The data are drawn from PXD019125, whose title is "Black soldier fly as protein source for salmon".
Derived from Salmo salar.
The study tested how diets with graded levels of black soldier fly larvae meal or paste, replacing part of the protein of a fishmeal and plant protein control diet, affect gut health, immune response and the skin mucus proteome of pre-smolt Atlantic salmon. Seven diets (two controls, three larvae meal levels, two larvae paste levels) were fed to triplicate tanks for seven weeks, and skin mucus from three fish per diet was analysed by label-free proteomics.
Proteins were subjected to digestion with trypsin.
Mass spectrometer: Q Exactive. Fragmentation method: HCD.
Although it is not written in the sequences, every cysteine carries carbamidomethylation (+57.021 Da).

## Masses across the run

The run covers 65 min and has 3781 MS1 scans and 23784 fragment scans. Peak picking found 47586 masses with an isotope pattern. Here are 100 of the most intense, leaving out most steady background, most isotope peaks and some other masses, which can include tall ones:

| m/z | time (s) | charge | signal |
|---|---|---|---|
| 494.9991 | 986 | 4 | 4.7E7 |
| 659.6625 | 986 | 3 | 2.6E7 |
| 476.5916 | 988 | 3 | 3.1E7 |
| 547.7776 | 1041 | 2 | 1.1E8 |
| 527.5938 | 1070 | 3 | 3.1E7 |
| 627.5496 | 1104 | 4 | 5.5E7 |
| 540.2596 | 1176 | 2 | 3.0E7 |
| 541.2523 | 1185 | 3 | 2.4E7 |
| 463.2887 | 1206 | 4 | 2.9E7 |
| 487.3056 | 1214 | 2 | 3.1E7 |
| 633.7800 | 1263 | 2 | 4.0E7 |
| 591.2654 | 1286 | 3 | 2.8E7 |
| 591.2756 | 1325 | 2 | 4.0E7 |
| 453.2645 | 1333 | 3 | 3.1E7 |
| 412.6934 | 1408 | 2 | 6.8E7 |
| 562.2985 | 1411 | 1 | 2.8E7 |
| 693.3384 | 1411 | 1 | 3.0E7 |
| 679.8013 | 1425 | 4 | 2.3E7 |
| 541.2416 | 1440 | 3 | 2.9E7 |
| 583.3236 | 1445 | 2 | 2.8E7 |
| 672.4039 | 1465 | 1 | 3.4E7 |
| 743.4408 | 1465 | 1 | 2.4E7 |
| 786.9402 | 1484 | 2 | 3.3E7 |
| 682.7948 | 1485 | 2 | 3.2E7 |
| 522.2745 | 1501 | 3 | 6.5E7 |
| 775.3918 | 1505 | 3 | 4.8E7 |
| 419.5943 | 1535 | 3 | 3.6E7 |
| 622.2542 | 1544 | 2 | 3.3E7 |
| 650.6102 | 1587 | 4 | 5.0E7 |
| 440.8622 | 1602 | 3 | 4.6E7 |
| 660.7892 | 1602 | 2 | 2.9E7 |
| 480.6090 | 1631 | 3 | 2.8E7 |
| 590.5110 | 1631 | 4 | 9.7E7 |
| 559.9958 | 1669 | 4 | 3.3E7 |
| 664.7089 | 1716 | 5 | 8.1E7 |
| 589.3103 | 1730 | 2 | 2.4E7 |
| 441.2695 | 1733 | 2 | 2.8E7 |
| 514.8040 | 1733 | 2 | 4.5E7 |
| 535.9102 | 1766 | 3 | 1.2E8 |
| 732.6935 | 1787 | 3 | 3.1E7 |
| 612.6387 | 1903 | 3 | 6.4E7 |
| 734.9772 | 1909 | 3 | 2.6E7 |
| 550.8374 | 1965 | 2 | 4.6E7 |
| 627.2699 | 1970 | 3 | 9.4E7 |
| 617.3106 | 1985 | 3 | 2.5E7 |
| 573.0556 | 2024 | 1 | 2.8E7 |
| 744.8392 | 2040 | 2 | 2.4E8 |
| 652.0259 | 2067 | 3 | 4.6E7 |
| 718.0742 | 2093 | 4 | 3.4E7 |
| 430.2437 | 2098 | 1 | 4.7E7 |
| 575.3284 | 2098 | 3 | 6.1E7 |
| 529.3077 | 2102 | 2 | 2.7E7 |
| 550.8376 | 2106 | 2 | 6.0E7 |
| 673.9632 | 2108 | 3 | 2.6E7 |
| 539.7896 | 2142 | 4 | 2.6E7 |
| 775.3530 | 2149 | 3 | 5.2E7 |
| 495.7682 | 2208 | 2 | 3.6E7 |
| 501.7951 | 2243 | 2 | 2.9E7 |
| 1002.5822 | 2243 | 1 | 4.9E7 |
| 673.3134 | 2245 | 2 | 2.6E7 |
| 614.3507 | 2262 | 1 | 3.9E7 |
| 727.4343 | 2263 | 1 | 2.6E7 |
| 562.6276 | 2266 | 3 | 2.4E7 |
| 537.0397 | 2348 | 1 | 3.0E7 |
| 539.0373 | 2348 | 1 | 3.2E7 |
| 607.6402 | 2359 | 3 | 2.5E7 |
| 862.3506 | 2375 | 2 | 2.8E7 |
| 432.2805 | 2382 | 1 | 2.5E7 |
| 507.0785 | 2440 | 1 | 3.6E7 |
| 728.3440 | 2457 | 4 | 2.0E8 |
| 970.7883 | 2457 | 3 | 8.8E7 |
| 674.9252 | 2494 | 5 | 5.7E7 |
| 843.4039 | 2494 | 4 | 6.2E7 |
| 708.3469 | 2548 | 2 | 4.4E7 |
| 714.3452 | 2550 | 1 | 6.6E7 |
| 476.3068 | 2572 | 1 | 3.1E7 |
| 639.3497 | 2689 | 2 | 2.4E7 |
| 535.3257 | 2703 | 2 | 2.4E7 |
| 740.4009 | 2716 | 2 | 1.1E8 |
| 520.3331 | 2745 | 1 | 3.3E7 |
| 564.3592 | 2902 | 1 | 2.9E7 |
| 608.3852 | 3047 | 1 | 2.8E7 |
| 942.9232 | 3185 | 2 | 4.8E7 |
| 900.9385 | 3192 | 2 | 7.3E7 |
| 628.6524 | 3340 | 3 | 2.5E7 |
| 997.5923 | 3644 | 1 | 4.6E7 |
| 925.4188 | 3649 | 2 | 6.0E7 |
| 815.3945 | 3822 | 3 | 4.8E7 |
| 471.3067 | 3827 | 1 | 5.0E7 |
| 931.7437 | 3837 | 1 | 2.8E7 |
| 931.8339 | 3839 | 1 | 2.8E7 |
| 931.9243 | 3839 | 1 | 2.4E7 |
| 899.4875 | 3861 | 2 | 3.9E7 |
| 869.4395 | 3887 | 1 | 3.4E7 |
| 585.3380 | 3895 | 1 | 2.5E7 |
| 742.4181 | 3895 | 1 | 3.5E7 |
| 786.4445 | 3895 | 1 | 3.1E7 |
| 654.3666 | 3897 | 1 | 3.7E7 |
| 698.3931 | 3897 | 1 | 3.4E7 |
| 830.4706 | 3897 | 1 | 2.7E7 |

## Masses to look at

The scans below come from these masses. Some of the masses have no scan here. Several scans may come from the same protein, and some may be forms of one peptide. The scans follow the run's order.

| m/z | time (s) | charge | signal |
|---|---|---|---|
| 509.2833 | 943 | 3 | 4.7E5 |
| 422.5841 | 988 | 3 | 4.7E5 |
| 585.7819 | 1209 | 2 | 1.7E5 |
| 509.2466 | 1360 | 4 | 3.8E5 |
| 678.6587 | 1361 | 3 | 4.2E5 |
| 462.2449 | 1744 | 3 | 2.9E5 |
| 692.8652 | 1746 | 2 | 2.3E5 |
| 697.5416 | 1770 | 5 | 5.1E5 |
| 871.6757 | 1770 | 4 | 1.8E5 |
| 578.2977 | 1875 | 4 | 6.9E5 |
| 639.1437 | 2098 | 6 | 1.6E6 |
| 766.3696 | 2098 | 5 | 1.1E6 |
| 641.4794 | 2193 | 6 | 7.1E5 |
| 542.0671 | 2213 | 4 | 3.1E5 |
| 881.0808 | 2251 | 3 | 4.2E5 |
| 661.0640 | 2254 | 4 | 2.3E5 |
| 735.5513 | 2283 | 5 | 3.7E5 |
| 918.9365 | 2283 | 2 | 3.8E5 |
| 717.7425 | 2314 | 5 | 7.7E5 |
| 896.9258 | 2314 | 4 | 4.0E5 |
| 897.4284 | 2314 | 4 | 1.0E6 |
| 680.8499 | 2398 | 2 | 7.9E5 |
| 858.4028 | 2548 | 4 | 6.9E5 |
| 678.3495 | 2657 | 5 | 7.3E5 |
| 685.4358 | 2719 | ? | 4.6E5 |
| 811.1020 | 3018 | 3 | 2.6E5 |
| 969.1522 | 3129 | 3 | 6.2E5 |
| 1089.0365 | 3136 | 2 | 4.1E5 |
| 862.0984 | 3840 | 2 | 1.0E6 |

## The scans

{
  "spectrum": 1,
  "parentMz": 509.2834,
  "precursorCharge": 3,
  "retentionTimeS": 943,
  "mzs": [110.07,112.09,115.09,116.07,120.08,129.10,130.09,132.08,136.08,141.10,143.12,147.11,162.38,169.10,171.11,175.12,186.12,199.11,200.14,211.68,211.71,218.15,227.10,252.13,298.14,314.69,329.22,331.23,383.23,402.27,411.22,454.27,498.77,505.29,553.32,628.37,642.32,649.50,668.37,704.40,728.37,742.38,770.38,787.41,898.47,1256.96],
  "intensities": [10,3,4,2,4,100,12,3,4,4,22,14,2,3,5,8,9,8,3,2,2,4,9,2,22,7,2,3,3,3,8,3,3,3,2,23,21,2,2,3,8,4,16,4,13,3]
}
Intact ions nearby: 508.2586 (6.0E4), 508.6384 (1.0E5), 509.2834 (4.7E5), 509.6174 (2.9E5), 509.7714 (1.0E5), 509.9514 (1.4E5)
Assignment: AVAREDAGKPEALAK
Confidence: almost certain
From: Heterogeneous nuclear ribonucleoprotein A0 (LOC106611976, A0ABM3F9M0)
Ion assignments:
112.09: immonium R-NH3
129.10: y1-H2O
130.09: y1-NH3
143.12: a2
147.11: y1
171.11: b2
200.14: y2-H2O
218.15: y2
298.14: PEA internal
314.69: y6^2+
331.23: y3
402.27: y4
411.22: PEAL internal
628.37: y6
642.32: b6
742.38: a8
770.38: b8
898.47: b9

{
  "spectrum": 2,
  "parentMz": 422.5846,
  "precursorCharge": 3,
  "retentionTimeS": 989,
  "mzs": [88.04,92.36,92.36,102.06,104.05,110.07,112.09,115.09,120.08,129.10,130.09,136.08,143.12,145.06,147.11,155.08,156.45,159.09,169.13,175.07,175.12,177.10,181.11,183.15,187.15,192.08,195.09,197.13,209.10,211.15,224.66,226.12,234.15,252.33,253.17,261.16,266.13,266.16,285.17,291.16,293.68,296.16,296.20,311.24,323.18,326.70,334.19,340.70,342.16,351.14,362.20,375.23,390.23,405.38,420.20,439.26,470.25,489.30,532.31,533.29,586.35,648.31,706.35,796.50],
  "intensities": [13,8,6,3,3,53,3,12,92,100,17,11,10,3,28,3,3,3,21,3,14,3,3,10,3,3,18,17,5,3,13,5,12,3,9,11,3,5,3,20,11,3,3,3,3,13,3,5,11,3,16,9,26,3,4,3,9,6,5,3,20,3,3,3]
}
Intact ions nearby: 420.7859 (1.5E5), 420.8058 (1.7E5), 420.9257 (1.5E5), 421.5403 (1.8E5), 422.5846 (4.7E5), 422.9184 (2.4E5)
Assignment: FGHKPLPVVGSK
Confidence: almost certain
From: Saccharopine dehydrogenase-like oxidoreductase (SCPDH, C0HAR9)
Ion assignments:
110.07: immonium H
120.08: immonium F
129.10: y1-H2O
130.09: y1-NH3
145.06: GS internal
147.11: y1
169.13: PV-CO internal
177.10: a2
183.15: PL-CO internal
195.09: GH internal
197.13: PV internal
211.15: PL internal
234.15: y2
266.16: HK internal
285.17: y6-NH3^2+
291.16: y3
293.68: y6^2+
296.20: PVV internal
323.18: GHK internal
340.70: b6^2+
342.16: b3
390.23: y4
470.25: b4
489.30: y5
586.35: y6
796.50: y8

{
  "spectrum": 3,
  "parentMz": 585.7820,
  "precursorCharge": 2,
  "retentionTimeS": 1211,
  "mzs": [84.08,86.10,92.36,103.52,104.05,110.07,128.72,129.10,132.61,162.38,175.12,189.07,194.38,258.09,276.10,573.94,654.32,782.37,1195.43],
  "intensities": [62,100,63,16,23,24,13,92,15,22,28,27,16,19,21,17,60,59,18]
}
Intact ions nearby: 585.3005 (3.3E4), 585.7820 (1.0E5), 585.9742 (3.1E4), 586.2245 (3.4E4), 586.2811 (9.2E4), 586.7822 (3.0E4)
Assignment: MGSIQTSYQR
Confidence: almost certain
From: V-type proton ATPase subunit G (VATG1, B5XD10)
Ion assignments:
86.10: immonium L/I
104.05: immonium M
175.12: y1
189.07: b2
258.09: b3-H2O
276.10: b3
654.32: y5
782.37: y6

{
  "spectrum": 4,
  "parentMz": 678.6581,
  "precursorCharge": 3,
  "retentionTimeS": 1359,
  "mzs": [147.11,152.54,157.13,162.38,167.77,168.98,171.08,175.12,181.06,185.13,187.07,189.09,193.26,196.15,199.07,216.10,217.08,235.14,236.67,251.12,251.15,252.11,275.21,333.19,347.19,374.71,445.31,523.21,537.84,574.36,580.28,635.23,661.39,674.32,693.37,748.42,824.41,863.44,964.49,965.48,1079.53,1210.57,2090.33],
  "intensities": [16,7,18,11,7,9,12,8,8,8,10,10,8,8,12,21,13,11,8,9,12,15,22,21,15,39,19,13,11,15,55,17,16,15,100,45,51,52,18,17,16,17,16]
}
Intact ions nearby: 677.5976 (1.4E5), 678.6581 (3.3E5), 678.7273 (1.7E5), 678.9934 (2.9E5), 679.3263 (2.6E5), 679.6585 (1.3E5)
Assignment: SQLHNIMMDTDSSEAVKK
Confidence: almost certain
From: Translation initiation factor IF-2 (LOC106570110, A0A1S3M2Z4)
Ion assignments:
147.11: y1
189.09: DT-CO internal
199.07: b2-NH3
216.10: b2
217.08: DT internal
251.15: LH internal
252.11: HN internal
275.21: y2
347.19: b6^2+
374.71: y7^2+
445.31: y4
574.36: y5
580.28: b5
661.39: y6
693.37: b6
748.42: y7
824.41: b7
863.44: y8
964.49: y9
1079.53: y10
1210.57: y11

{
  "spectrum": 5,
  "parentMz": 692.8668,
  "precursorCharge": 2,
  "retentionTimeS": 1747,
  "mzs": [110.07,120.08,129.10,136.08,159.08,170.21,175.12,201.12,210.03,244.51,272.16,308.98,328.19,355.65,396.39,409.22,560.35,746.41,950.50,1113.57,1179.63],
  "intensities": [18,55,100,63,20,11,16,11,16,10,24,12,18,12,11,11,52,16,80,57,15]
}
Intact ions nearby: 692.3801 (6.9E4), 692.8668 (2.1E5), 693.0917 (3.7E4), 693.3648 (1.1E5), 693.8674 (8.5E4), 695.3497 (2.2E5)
Assignment: SAIYGFADSGKLR
Confidence: almost certain
From: Saccharopine dehydrogenase-like oxidoreductase (SCPDH, C0HAR9)
Ion assignments:
120.08: immonium F
136.08: immonium Y
159.08: b2
175.12: y1
272.16: b3
560.35: y5
746.41: y7
950.50: y9
1113.57: y10

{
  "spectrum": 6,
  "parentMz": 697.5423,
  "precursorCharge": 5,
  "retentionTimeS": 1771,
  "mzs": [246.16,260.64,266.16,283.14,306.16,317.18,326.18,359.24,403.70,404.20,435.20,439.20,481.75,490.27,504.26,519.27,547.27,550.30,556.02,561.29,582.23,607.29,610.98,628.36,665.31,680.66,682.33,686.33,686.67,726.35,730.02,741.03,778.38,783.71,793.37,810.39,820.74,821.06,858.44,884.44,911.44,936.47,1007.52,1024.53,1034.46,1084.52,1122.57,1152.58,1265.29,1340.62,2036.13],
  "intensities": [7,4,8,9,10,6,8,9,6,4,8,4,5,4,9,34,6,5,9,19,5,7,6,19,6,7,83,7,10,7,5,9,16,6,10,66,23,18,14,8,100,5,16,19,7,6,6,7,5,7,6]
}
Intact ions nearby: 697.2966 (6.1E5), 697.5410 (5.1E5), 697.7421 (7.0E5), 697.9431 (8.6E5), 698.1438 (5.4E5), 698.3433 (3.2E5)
Assignment: HKQEGVGSLANPEKHSNQDFQQLTQYCLAR
Confidence: highly likely
From: Calpain-1 catalytic subunit (LOC106611381, A0A1S3SRP7)
Ion assignments:
246.16: y2
266.16: b2
359.24: y3
504.26: b10^2+
519.27: y4
561.29: b11^2+
665.31: y5-NH3
682.33: y5
686.33: b19^3+
793.37: y6-NH3
810.39: y6
820.74: b22^3+
858.44: b23^3+
911.44: y7
1007.52: b10
1024.53: y8
1152.58: y9

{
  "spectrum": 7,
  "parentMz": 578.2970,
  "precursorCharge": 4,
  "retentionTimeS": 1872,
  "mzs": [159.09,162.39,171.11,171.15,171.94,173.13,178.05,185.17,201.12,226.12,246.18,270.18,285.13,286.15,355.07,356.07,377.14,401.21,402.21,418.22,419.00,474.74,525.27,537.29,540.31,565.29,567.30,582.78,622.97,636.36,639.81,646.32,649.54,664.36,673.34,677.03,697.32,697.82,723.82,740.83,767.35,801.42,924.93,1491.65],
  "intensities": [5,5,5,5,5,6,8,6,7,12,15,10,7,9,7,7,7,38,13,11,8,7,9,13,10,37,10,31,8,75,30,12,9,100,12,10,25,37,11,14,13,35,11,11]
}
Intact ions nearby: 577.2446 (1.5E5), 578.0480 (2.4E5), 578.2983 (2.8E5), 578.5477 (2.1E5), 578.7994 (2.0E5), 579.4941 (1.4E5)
Assignment: RGFGFVHFTDNDSADKAVVVK selected as M+1
Confidence: almost certain
From: Heterogeneous nuclear ribonucleoprotein A0 (LOC106611976, A0ABM3F9M0)
Ion assignments:
171.11: AV internal
173.13: y3^2+
246.18: y2
270.18: AVV internal
285.13: HF internal
401.21: b7^2+
418.22: b4
474.74: b8^2+
525.27: b9^2+
537.29: a5
565.29: b5
582.78: b10^2+
636.36: a6
639.81: b11^2+
664.36: b6
697.32: b12^2+
697.82: b12^2+ isotope
740.83: b13^2+
767.35: b14-H2O^2+
801.42: b7
924.93: b17-NH3^2+

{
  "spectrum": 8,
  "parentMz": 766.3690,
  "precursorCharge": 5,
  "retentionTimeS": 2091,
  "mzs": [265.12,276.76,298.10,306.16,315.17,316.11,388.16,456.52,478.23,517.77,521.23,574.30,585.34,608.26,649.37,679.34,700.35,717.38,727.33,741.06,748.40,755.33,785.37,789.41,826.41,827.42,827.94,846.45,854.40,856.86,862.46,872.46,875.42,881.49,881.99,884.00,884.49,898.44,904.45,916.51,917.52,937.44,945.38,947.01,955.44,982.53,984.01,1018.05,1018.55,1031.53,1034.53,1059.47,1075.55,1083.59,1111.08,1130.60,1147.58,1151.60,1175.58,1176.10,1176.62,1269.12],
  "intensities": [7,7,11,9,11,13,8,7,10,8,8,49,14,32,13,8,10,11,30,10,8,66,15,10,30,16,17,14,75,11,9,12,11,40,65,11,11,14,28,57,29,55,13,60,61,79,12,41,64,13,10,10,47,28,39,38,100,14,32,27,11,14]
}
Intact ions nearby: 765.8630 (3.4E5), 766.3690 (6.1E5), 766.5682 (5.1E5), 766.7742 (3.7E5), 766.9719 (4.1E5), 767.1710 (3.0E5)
Assignment: SRCFGFVTYSSGEEADAAMAARPHVVDGTNVELKR
Confidence: highly likely
From: Heterogeneous nuclear ribonucleoprotein A0 (LOC106611976, A0ABM3F9M0)
Ion assignments:
265.12: TY internal
298.10: GEE-H2O internal
315.17: TNV internal
316.11: GEE internal
478.23: b8^2+
608.26: b5
717.38: y20^3+
741.06: y21^3+
755.33: b6
826.41: a7
854.40: b7
881.49: y16^2+
881.99: y16^2+ isotope
916.51: y8
937.44: b8-H2O
947.01: y17^2+
955.44: b8
982.53: y18^2+
1018.05: y19^2+
1018.55: y19^2+ isotope
1031.53: y9
1075.55: y20^2+
1111.08: y21^2+
1130.60: y10
1175.58: y22^2+

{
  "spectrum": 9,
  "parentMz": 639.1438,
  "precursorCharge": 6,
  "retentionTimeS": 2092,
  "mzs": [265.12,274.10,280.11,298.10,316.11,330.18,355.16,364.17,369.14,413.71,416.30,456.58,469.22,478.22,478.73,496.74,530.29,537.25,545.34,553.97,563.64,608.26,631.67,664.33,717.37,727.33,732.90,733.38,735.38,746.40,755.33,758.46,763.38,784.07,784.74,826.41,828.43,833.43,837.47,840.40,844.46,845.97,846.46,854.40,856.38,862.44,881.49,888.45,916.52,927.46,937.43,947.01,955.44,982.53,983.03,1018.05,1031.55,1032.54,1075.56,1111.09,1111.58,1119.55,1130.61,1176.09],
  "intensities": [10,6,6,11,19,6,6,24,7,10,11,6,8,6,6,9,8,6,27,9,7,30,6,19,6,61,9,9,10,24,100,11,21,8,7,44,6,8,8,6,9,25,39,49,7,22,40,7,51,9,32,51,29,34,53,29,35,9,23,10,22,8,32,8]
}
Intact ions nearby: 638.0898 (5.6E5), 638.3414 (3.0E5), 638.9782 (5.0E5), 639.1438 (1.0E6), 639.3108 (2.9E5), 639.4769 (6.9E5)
Assignment: SRCFGFVTYSSGEEADAAMAARPHVVDGTNVELKR selected as M+2
Confidence: almost certain
From: Heterogeneous nuclear ribonucleoprotein A0 (LOC106611976, A0ABM3F9M0)
Ion assignments:
265.12: TY internal
274.10: SGE internal
298.10: GEE-H2O internal
316.11: GEE internal
416.30: y3
469.22: b8-H2O^2+
478.22: b8^2+
545.34: y4
608.26: b5
631.67: y17^3+
717.37: y20^3+
727.33: a6
755.33: b6
758.46: y6
784.07: y22^3+
845.97: y15^2+
854.40: b7
881.49: y16^2+
916.52: y8
937.43: b8-H2O
947.01: y17^2+
955.44: b8
982.53: y18^2+
983.03: y18^2+ isotope
1018.05: y19^2+
1031.55: y9
1075.56: y20^2+
1111.09: y21^2+
1130.61: y10

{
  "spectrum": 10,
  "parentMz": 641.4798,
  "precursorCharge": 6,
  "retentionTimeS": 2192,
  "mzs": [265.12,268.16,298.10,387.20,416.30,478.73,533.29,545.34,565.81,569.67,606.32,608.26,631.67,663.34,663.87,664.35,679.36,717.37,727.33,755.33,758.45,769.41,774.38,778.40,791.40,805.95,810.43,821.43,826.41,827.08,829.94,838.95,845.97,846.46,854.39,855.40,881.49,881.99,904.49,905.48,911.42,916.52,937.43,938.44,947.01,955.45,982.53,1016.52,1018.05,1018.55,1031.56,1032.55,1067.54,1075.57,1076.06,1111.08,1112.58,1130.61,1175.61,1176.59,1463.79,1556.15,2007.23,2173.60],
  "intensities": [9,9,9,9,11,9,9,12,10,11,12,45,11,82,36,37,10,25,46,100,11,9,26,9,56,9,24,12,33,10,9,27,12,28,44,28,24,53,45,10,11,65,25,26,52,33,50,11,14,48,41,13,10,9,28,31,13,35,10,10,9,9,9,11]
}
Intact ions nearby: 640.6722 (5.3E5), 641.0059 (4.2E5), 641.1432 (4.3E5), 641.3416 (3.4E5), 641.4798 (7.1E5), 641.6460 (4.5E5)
Relative to scan 8, the neutral mass is about 16.03 Da heavier. Shared peaks include scan 8's b5, b6, b7, b8, y8, y10 and y16^2+.
Assignment: SRCFGFVTYSSGEEADAAM(+15.99)AARPHVVDGTNVELKR
Confidence: highly likely
From: Heterogeneous nuclear ribonucleoprotein A0 (LOC106611976, A0ABM3F9M0)
Ion assignments:
416.30: y3
545.34: y4
565.81: y10^2+
608.26: b5
755.33: b6
758.45: y6
826.41: a7
845.97: y15^2+
854.39: b7
881.49: y16^2+
916.52: y8
937.43: b8-H2O
938.44: b26^3+
955.45: b8
1031.56: y9
1112.58: y10-H2O
1130.61: y10
1463.79: y13

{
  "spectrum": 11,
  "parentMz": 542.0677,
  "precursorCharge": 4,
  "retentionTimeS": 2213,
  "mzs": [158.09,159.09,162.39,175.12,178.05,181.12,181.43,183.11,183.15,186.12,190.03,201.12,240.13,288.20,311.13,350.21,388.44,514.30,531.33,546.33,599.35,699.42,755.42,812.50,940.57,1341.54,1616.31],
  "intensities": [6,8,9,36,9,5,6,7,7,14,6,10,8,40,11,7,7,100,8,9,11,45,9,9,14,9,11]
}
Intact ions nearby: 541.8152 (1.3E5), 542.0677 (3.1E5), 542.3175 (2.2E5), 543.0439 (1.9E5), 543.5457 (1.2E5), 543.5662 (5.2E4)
Assignment: QKLDKVLEQAAGALGKPELR selected as M+1
Confidence: highly likely
From: Saccharopine dehydrogenase-like oxidoreductase (SCPDH, C0HAR9)
Ion assignments:
158.09: y1-NH3
175.12: y1
186.12: GK internal
240.13: b2-NH3
288.20: y2
350.21: y6^2+
514.30: y4
699.42: y6
812.50: y7
940.57: y9

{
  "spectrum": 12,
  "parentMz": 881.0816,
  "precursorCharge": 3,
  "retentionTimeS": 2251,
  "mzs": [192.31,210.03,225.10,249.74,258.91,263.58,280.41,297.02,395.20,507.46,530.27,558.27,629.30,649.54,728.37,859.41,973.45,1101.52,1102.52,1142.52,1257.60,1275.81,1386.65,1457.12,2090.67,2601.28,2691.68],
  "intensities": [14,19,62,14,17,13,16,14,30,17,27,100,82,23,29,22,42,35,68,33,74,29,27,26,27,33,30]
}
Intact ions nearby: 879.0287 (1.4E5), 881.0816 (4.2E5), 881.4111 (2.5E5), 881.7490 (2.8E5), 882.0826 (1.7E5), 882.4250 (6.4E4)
Assignment: HSAVYPTQEELEGVQNMVSHTER
Confidence: almost certain
From: Interleukin enhancer-binding factor 3 homolog isoform X1 (LOC106601349, A0A1S3RB64)
Ion assignments:
225.10: b2
395.20: b4
530.27: a5
558.27: b5
629.30: y5
728.37: y6
859.41: y7
973.45: y8
1101.52: y9
1142.52: b10
1257.60: y11
1386.65: y12

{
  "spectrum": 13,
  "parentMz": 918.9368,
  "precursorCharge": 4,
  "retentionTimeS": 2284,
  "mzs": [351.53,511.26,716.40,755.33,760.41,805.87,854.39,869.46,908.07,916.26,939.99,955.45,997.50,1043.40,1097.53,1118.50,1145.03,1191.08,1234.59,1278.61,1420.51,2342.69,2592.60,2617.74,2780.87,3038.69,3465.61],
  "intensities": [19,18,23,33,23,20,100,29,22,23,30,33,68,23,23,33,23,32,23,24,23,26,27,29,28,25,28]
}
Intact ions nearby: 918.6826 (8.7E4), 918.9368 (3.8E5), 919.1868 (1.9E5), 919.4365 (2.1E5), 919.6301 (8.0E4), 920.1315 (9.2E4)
Assignment: SRCFGFVTYSSGEEADAAMAARPHVVDGTNVELK selected as M+1
Confidence: about even
From: Heterogeneous nuclear ribonucleoprotein A0 (LOC106611976, A0ABM3F9M0), if the peptide is right
Ion assignments:
755.33: b6
760.41: y7
854.39: b7
939.99: y18^2+
955.45: b8
997.50: y19^2+
1097.53: y21^2+
1118.50: b9

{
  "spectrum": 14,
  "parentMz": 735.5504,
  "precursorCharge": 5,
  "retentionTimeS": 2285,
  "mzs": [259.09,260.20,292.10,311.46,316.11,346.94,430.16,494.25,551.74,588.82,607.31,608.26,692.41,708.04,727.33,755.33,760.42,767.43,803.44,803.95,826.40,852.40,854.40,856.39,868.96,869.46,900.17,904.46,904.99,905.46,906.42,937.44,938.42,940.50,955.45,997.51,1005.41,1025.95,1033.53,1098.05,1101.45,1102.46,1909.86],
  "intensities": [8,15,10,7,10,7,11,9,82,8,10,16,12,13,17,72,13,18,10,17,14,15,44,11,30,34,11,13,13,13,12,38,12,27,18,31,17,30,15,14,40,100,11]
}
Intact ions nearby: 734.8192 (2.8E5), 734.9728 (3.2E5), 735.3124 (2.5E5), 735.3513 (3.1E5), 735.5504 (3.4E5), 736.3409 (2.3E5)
Assignment: SRCFGFVTYSSGEEADAAMAARPHVVDGTNVELK selected as M+2
Confidence: highly likely
From: Heterogeneous nuclear ribonucleoprotein A0 (LOC106611976, A0ABM3F9M0)
Ion assignments:
260.20: y2
316.11: GEE internal
608.26: b5
727.33: a6
755.33: b6
760.42: y7
803.44: y15^2+
803.95: y15^2+ isotope
826.40: a7
854.40: b7
868.96: y16^2+
869.46: y16^2+ isotope
904.46: y17^2+
906.42: y26^3+
937.44: b8-H2O
938.42: b8-NH3
955.45: b8
997.51: y19^2+

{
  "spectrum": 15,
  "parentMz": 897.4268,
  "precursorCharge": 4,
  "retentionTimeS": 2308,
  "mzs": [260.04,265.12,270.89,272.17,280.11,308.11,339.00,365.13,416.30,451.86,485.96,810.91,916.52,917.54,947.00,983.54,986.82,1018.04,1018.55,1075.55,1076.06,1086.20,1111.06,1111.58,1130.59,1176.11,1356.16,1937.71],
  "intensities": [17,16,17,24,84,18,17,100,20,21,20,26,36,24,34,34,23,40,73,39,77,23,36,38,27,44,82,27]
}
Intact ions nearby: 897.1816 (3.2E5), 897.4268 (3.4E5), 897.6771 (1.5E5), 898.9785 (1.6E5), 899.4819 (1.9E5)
Assignment: CFGFVTYSSGEEADAAMAARPHVVDGTNVELKR selected as M+2
Confidence: highly likely
From: Heterogeneous nuclear ribonucleoprotein A0 (LOC106611976, A0ABM3F9M0)
Ion assignments:
280.11: a2
308.11: b2
365.13: b3
416.30: y3
916.52: y8
947.00: y17^2+
1018.04: y19^2+
1075.55: y20^2+
1076.06: y20^2+ isotope
1111.06: y21^2+
1130.59: y10

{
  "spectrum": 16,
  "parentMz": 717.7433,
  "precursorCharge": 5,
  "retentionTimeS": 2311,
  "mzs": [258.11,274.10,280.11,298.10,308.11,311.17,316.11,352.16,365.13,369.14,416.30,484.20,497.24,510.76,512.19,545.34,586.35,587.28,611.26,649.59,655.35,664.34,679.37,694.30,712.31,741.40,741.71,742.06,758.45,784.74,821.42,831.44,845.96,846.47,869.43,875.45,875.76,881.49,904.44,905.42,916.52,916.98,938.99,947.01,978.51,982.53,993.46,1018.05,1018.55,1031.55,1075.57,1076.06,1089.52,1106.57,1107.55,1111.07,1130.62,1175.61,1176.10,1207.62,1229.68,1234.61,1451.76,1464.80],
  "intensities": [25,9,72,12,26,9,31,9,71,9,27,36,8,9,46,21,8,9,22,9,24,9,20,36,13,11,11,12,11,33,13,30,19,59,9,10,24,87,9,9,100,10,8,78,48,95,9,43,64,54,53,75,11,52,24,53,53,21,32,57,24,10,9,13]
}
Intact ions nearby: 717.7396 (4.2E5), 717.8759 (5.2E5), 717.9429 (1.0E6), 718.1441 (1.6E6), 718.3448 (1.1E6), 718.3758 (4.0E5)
Against scan 8, this peptide measures about 243.13 Da lighter. Recurring here: scan 8's y9, y10, y16^2+, y17^2+, y18^2+, y19^2+, y20^2+ and y21^2+. Shifted by that mass: that scan's b5 to 365.13 (b3 here), b6 to 512.19 (b4 here), b7 to 611.26 (b5 here), b8 to 712.31 (b6 here).
Assignment: CFGFVTYSSGEEADAAMAARPHVVDGTNVELKR
Confidence: almost certain
From: Heterogeneous nuclear ribonucleoprotein A0 (LOC106611976, A0ABM3F9M0)
Ion assignments:
258.11: ADA internal
280.11: a2
298.10: GEE-H2O internal
308.11: b2
316.11: GEE internal
352.16: FGF internal
365.13: b3
416.30: y3
484.20: a4
512.19: b4
545.34: y4
611.26: b5
655.35: y18^3+
694.30: b6-H2O
712.31: b6
758.45: y6
845.96: y15^2+
881.49: y16^2+
916.52: y8
947.01: y17^2+
982.53: y18^2+
1018.05: y19^2+
1018.55: y19^2+ isotope
1031.55: y9
1075.57: y20^2+
1111.07: y21^2+
1130.62: y10
1175.61: y22^2+
1229.68: y11

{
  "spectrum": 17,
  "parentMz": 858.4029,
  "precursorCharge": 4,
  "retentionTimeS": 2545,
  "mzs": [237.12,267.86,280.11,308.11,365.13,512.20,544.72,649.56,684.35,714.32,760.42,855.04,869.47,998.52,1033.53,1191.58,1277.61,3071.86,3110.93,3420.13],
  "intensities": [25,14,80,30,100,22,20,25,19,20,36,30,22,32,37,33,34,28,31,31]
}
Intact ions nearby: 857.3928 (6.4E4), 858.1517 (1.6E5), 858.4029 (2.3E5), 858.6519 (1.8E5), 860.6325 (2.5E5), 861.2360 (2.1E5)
Assignment: CFGFVTYSSGEEADAAMAARPHVVDGTNVELK selected as M+2
Confidence: about even
From: Heterogeneous nuclear ribonucleoprotein A0 (LOC106611976, A0ABM3F9M0), if the peptide is right
Ion assignments:
280.11: a2
308.11: b2
365.13: b3
512.20: b4
760.42: y7
1277.61: y25^2+

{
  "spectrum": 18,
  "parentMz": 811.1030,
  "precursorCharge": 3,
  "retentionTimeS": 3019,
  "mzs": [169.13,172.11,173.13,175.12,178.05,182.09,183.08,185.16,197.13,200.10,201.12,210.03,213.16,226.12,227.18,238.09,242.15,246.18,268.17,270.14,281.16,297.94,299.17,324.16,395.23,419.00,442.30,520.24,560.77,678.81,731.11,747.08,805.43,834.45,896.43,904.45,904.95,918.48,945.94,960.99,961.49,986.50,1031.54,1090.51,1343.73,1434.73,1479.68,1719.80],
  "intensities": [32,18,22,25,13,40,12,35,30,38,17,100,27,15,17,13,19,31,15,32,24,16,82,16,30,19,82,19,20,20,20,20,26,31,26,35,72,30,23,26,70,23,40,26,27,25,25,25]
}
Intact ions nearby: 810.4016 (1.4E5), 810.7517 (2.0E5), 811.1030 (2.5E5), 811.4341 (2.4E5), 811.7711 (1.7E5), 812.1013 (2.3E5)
Assignment: QAVIVLNCVGPYRFWGEPVVK
Confidence: highly likely
From: Saccharopine dehydrogenase-like oxidoreductase (SCPDH, C0HAR9)
Ion assignments:
172.11: a2
173.13: y3^2+
182.09: b2-H2O
183.08: b2-NH3
200.10: b2
246.18: y2
281.16: b3-H2O
299.17: b3
395.23: b4-NH3
442.30: y4
805.43: p-NH3^3+
904.45: y15^2+
904.95: y15^2+ isotope
960.99: y16^2+
986.50: b17-H2O^2+

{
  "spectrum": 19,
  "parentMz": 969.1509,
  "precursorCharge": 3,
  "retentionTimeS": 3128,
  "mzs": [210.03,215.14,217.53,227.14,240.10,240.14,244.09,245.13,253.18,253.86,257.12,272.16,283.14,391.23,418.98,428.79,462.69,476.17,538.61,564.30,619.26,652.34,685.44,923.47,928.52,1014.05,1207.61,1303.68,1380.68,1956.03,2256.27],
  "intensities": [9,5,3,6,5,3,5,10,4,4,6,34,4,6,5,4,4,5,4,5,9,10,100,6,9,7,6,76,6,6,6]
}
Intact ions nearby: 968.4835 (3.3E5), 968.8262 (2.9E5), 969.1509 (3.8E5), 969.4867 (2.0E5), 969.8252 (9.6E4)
Assignment: SALFYSNEVQQYAVPFMGADPSVVKR selected as M+2
Confidence: about even
From: Saccharopine dehydrogenase-like oxidoreductase (SCPDH, C0HAR9), if the peptide is right
Ion assignments:
244.09: NE internal
245.13: PF internal
257.12: QQ internal
272.16: b3
652.34: y12^2+
685.44: y6
928.52: y9
1303.68: y12

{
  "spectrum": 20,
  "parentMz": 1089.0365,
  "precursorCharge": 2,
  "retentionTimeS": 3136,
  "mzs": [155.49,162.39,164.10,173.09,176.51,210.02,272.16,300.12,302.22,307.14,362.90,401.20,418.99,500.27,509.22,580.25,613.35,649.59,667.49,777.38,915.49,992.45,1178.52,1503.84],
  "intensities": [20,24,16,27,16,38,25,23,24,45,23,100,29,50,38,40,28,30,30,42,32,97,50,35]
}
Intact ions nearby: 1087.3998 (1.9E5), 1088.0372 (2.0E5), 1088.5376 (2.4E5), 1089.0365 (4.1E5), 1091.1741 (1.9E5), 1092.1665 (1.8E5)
Assignment: TAVEVIVADVGEPDSLAAMCK selected as M+2
Confidence: almost certain
From: Saccharopine dehydrogenase-like oxidoreductase (SCPDH, C0HAR9)
Ion assignments:
173.09: b2
272.16: b3
300.12: PDS internal
307.14: y2
401.20: b4
500.27: b5
509.22: y4
580.25: y5
613.35: b6
992.45: y9
1178.52: y11

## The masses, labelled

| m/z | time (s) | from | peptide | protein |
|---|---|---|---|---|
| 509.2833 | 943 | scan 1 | AVAREDAGKPEALAK | Heterogeneous nuclear ribonucleoprotein A0 (A0ABM3F9M0) |
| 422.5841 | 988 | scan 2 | FGHKPLPVVGSK | SCPDH |
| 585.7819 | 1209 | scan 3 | MGSIQTSYQR | VATG1 |
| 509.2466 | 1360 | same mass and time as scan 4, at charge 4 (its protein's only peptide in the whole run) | SQLHNIMMDTDSSEAVKK | Translation initiation factor IF-2 (A0A1S3M2Z4) (rests on one peptide) |
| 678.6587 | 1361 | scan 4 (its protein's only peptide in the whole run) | SQLHNIMMDTDSSEAVKK | Translation initiation factor IF-2 (A0A1S3M2Z4) (rests on one peptide) |
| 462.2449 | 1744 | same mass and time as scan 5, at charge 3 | SAIYGFADSGKLR | SCPDH |
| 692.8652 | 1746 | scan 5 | SAIYGFADSGKLR | SCPDH |
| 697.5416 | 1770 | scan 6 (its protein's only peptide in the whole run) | HKQEGVGSLANPEKHSNQDFQQLTQYCLAR | Calpain-1 catalytic subunit (A0A1S3SRP7) (rests on one peptide) |
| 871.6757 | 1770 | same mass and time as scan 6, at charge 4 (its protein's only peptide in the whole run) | HKQEGVGSLANPEKHSNQDFQQLTQYCLAR | Calpain-1 catalytic subunit (A0A1S3SRP7) (rests on one peptide) |
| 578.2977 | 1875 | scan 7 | RGFGFVHFTDNDSADKAVVVK selected as M+1 | Heterogeneous nuclear ribonucleoprotein A0 (A0ABM3F9M0) |
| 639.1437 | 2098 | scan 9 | SRCFGFVTYSSGEEADAAMAARPHVVDGTNVELKR selected as M+2 | Heterogeneous nuclear ribonucleoprotein A0 (A0ABM3F9M0) |
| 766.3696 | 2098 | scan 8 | SRCFGFVTYSSGEEADAAMAARPHVVDGTNVELKR | Heterogeneous nuclear ribonucleoprotein A0 (A0ABM3F9M0) |
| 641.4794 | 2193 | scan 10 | SRCFGFVTYSSGEEADAAM(+15.99)AARPHVVDGTNVELKR | Heterogeneous nuclear ribonucleoprotein A0 (A0ABM3F9M0) |
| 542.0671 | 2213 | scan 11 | QKLDKVLEQAAGALGKPELR selected as M+1 | SCPDH |
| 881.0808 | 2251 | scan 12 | HSAVYPTQEELEGVQNMVSHTER | Interleukin enhancer-binding factor 3 homolog isoform X1 (A0A1S3RB64) |
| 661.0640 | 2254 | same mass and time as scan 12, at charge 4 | HSAVYPTQEELEGVQNMVSHTER | Interleukin enhancer-binding factor 3 homolog isoform X1 (A0A1S3RB64) |
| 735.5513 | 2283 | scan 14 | SRCFGFVTYSSGEEADAAMAARPHVVDGTNVELK selected as M+2 | Heterogeneous nuclear ribonucleoprotein A0 (A0ABM3F9M0) |
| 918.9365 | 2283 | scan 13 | SRCFGFVTYSSGEEADAAMAARPHVVDGTNVELK selected as M+1 (uncertain) | Heterogeneous nuclear ribonucleoprotein A0 (A0ABM3F9M0), if the peptide is right |
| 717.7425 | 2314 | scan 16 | CFGFVTYSSGEEADAAMAARPHVVDGTNVELKR | Heterogeneous nuclear ribonucleoprotein A0 (A0ABM3F9M0) |
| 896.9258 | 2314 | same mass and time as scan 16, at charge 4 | CFGFVTYSSGEEADAAMAARPHVVDGTNVELKR | Heterogeneous nuclear ribonucleoprotein A0 (A0ABM3F9M0) |
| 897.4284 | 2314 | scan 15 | CFGFVTYSSGEEADAAMAARPHVVDGTNVELKR selected as M+2 | Heterogeneous nuclear ribonucleoprotein A0 (A0ABM3F9M0) |
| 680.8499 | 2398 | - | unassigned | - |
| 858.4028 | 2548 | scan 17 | CFGFVTYSSGEEADAAMAARPHVVDGTNVELK selected as M+2 (uncertain) | Heterogeneous nuclear ribonucleoprotein A0 (A0ABM3F9M0), if the peptide is right |
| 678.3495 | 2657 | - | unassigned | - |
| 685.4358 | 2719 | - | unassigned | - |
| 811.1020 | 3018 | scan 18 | QAVIVLNCVGPYRFWGEPVVK | SCPDH |
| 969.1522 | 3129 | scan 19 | SALFYSNEVQQYAVPFMGADPSVVKR selected as M+2 (uncertain) | SCPDH, if the peptide is right |
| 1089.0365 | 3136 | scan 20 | TAVEVIVADVGEPDSLAAMCK selected as M+2 | SCPDH |
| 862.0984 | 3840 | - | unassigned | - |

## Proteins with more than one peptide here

- Scans 1, 7, 8, 9, 10, 14, 15 and 16: 5 peptides of Heterogeneous nuclear ribonucleoprotein A0 (LOC106611976, A0ABM3F9M0). These scans cover residues 48-97 and 140-160 of its 310 residues. Scans 13 and 17 may belong here too.
- Scans 2, 5, 11, 18 and 20: 5 peptides of Saccharopine dehydrogenase-like oxidoreductase (SCPDH, C0HAR9). These scans cover residues 53-114, 202-214 and 220-231 of its 427 residues. Scan 19 may belong here too.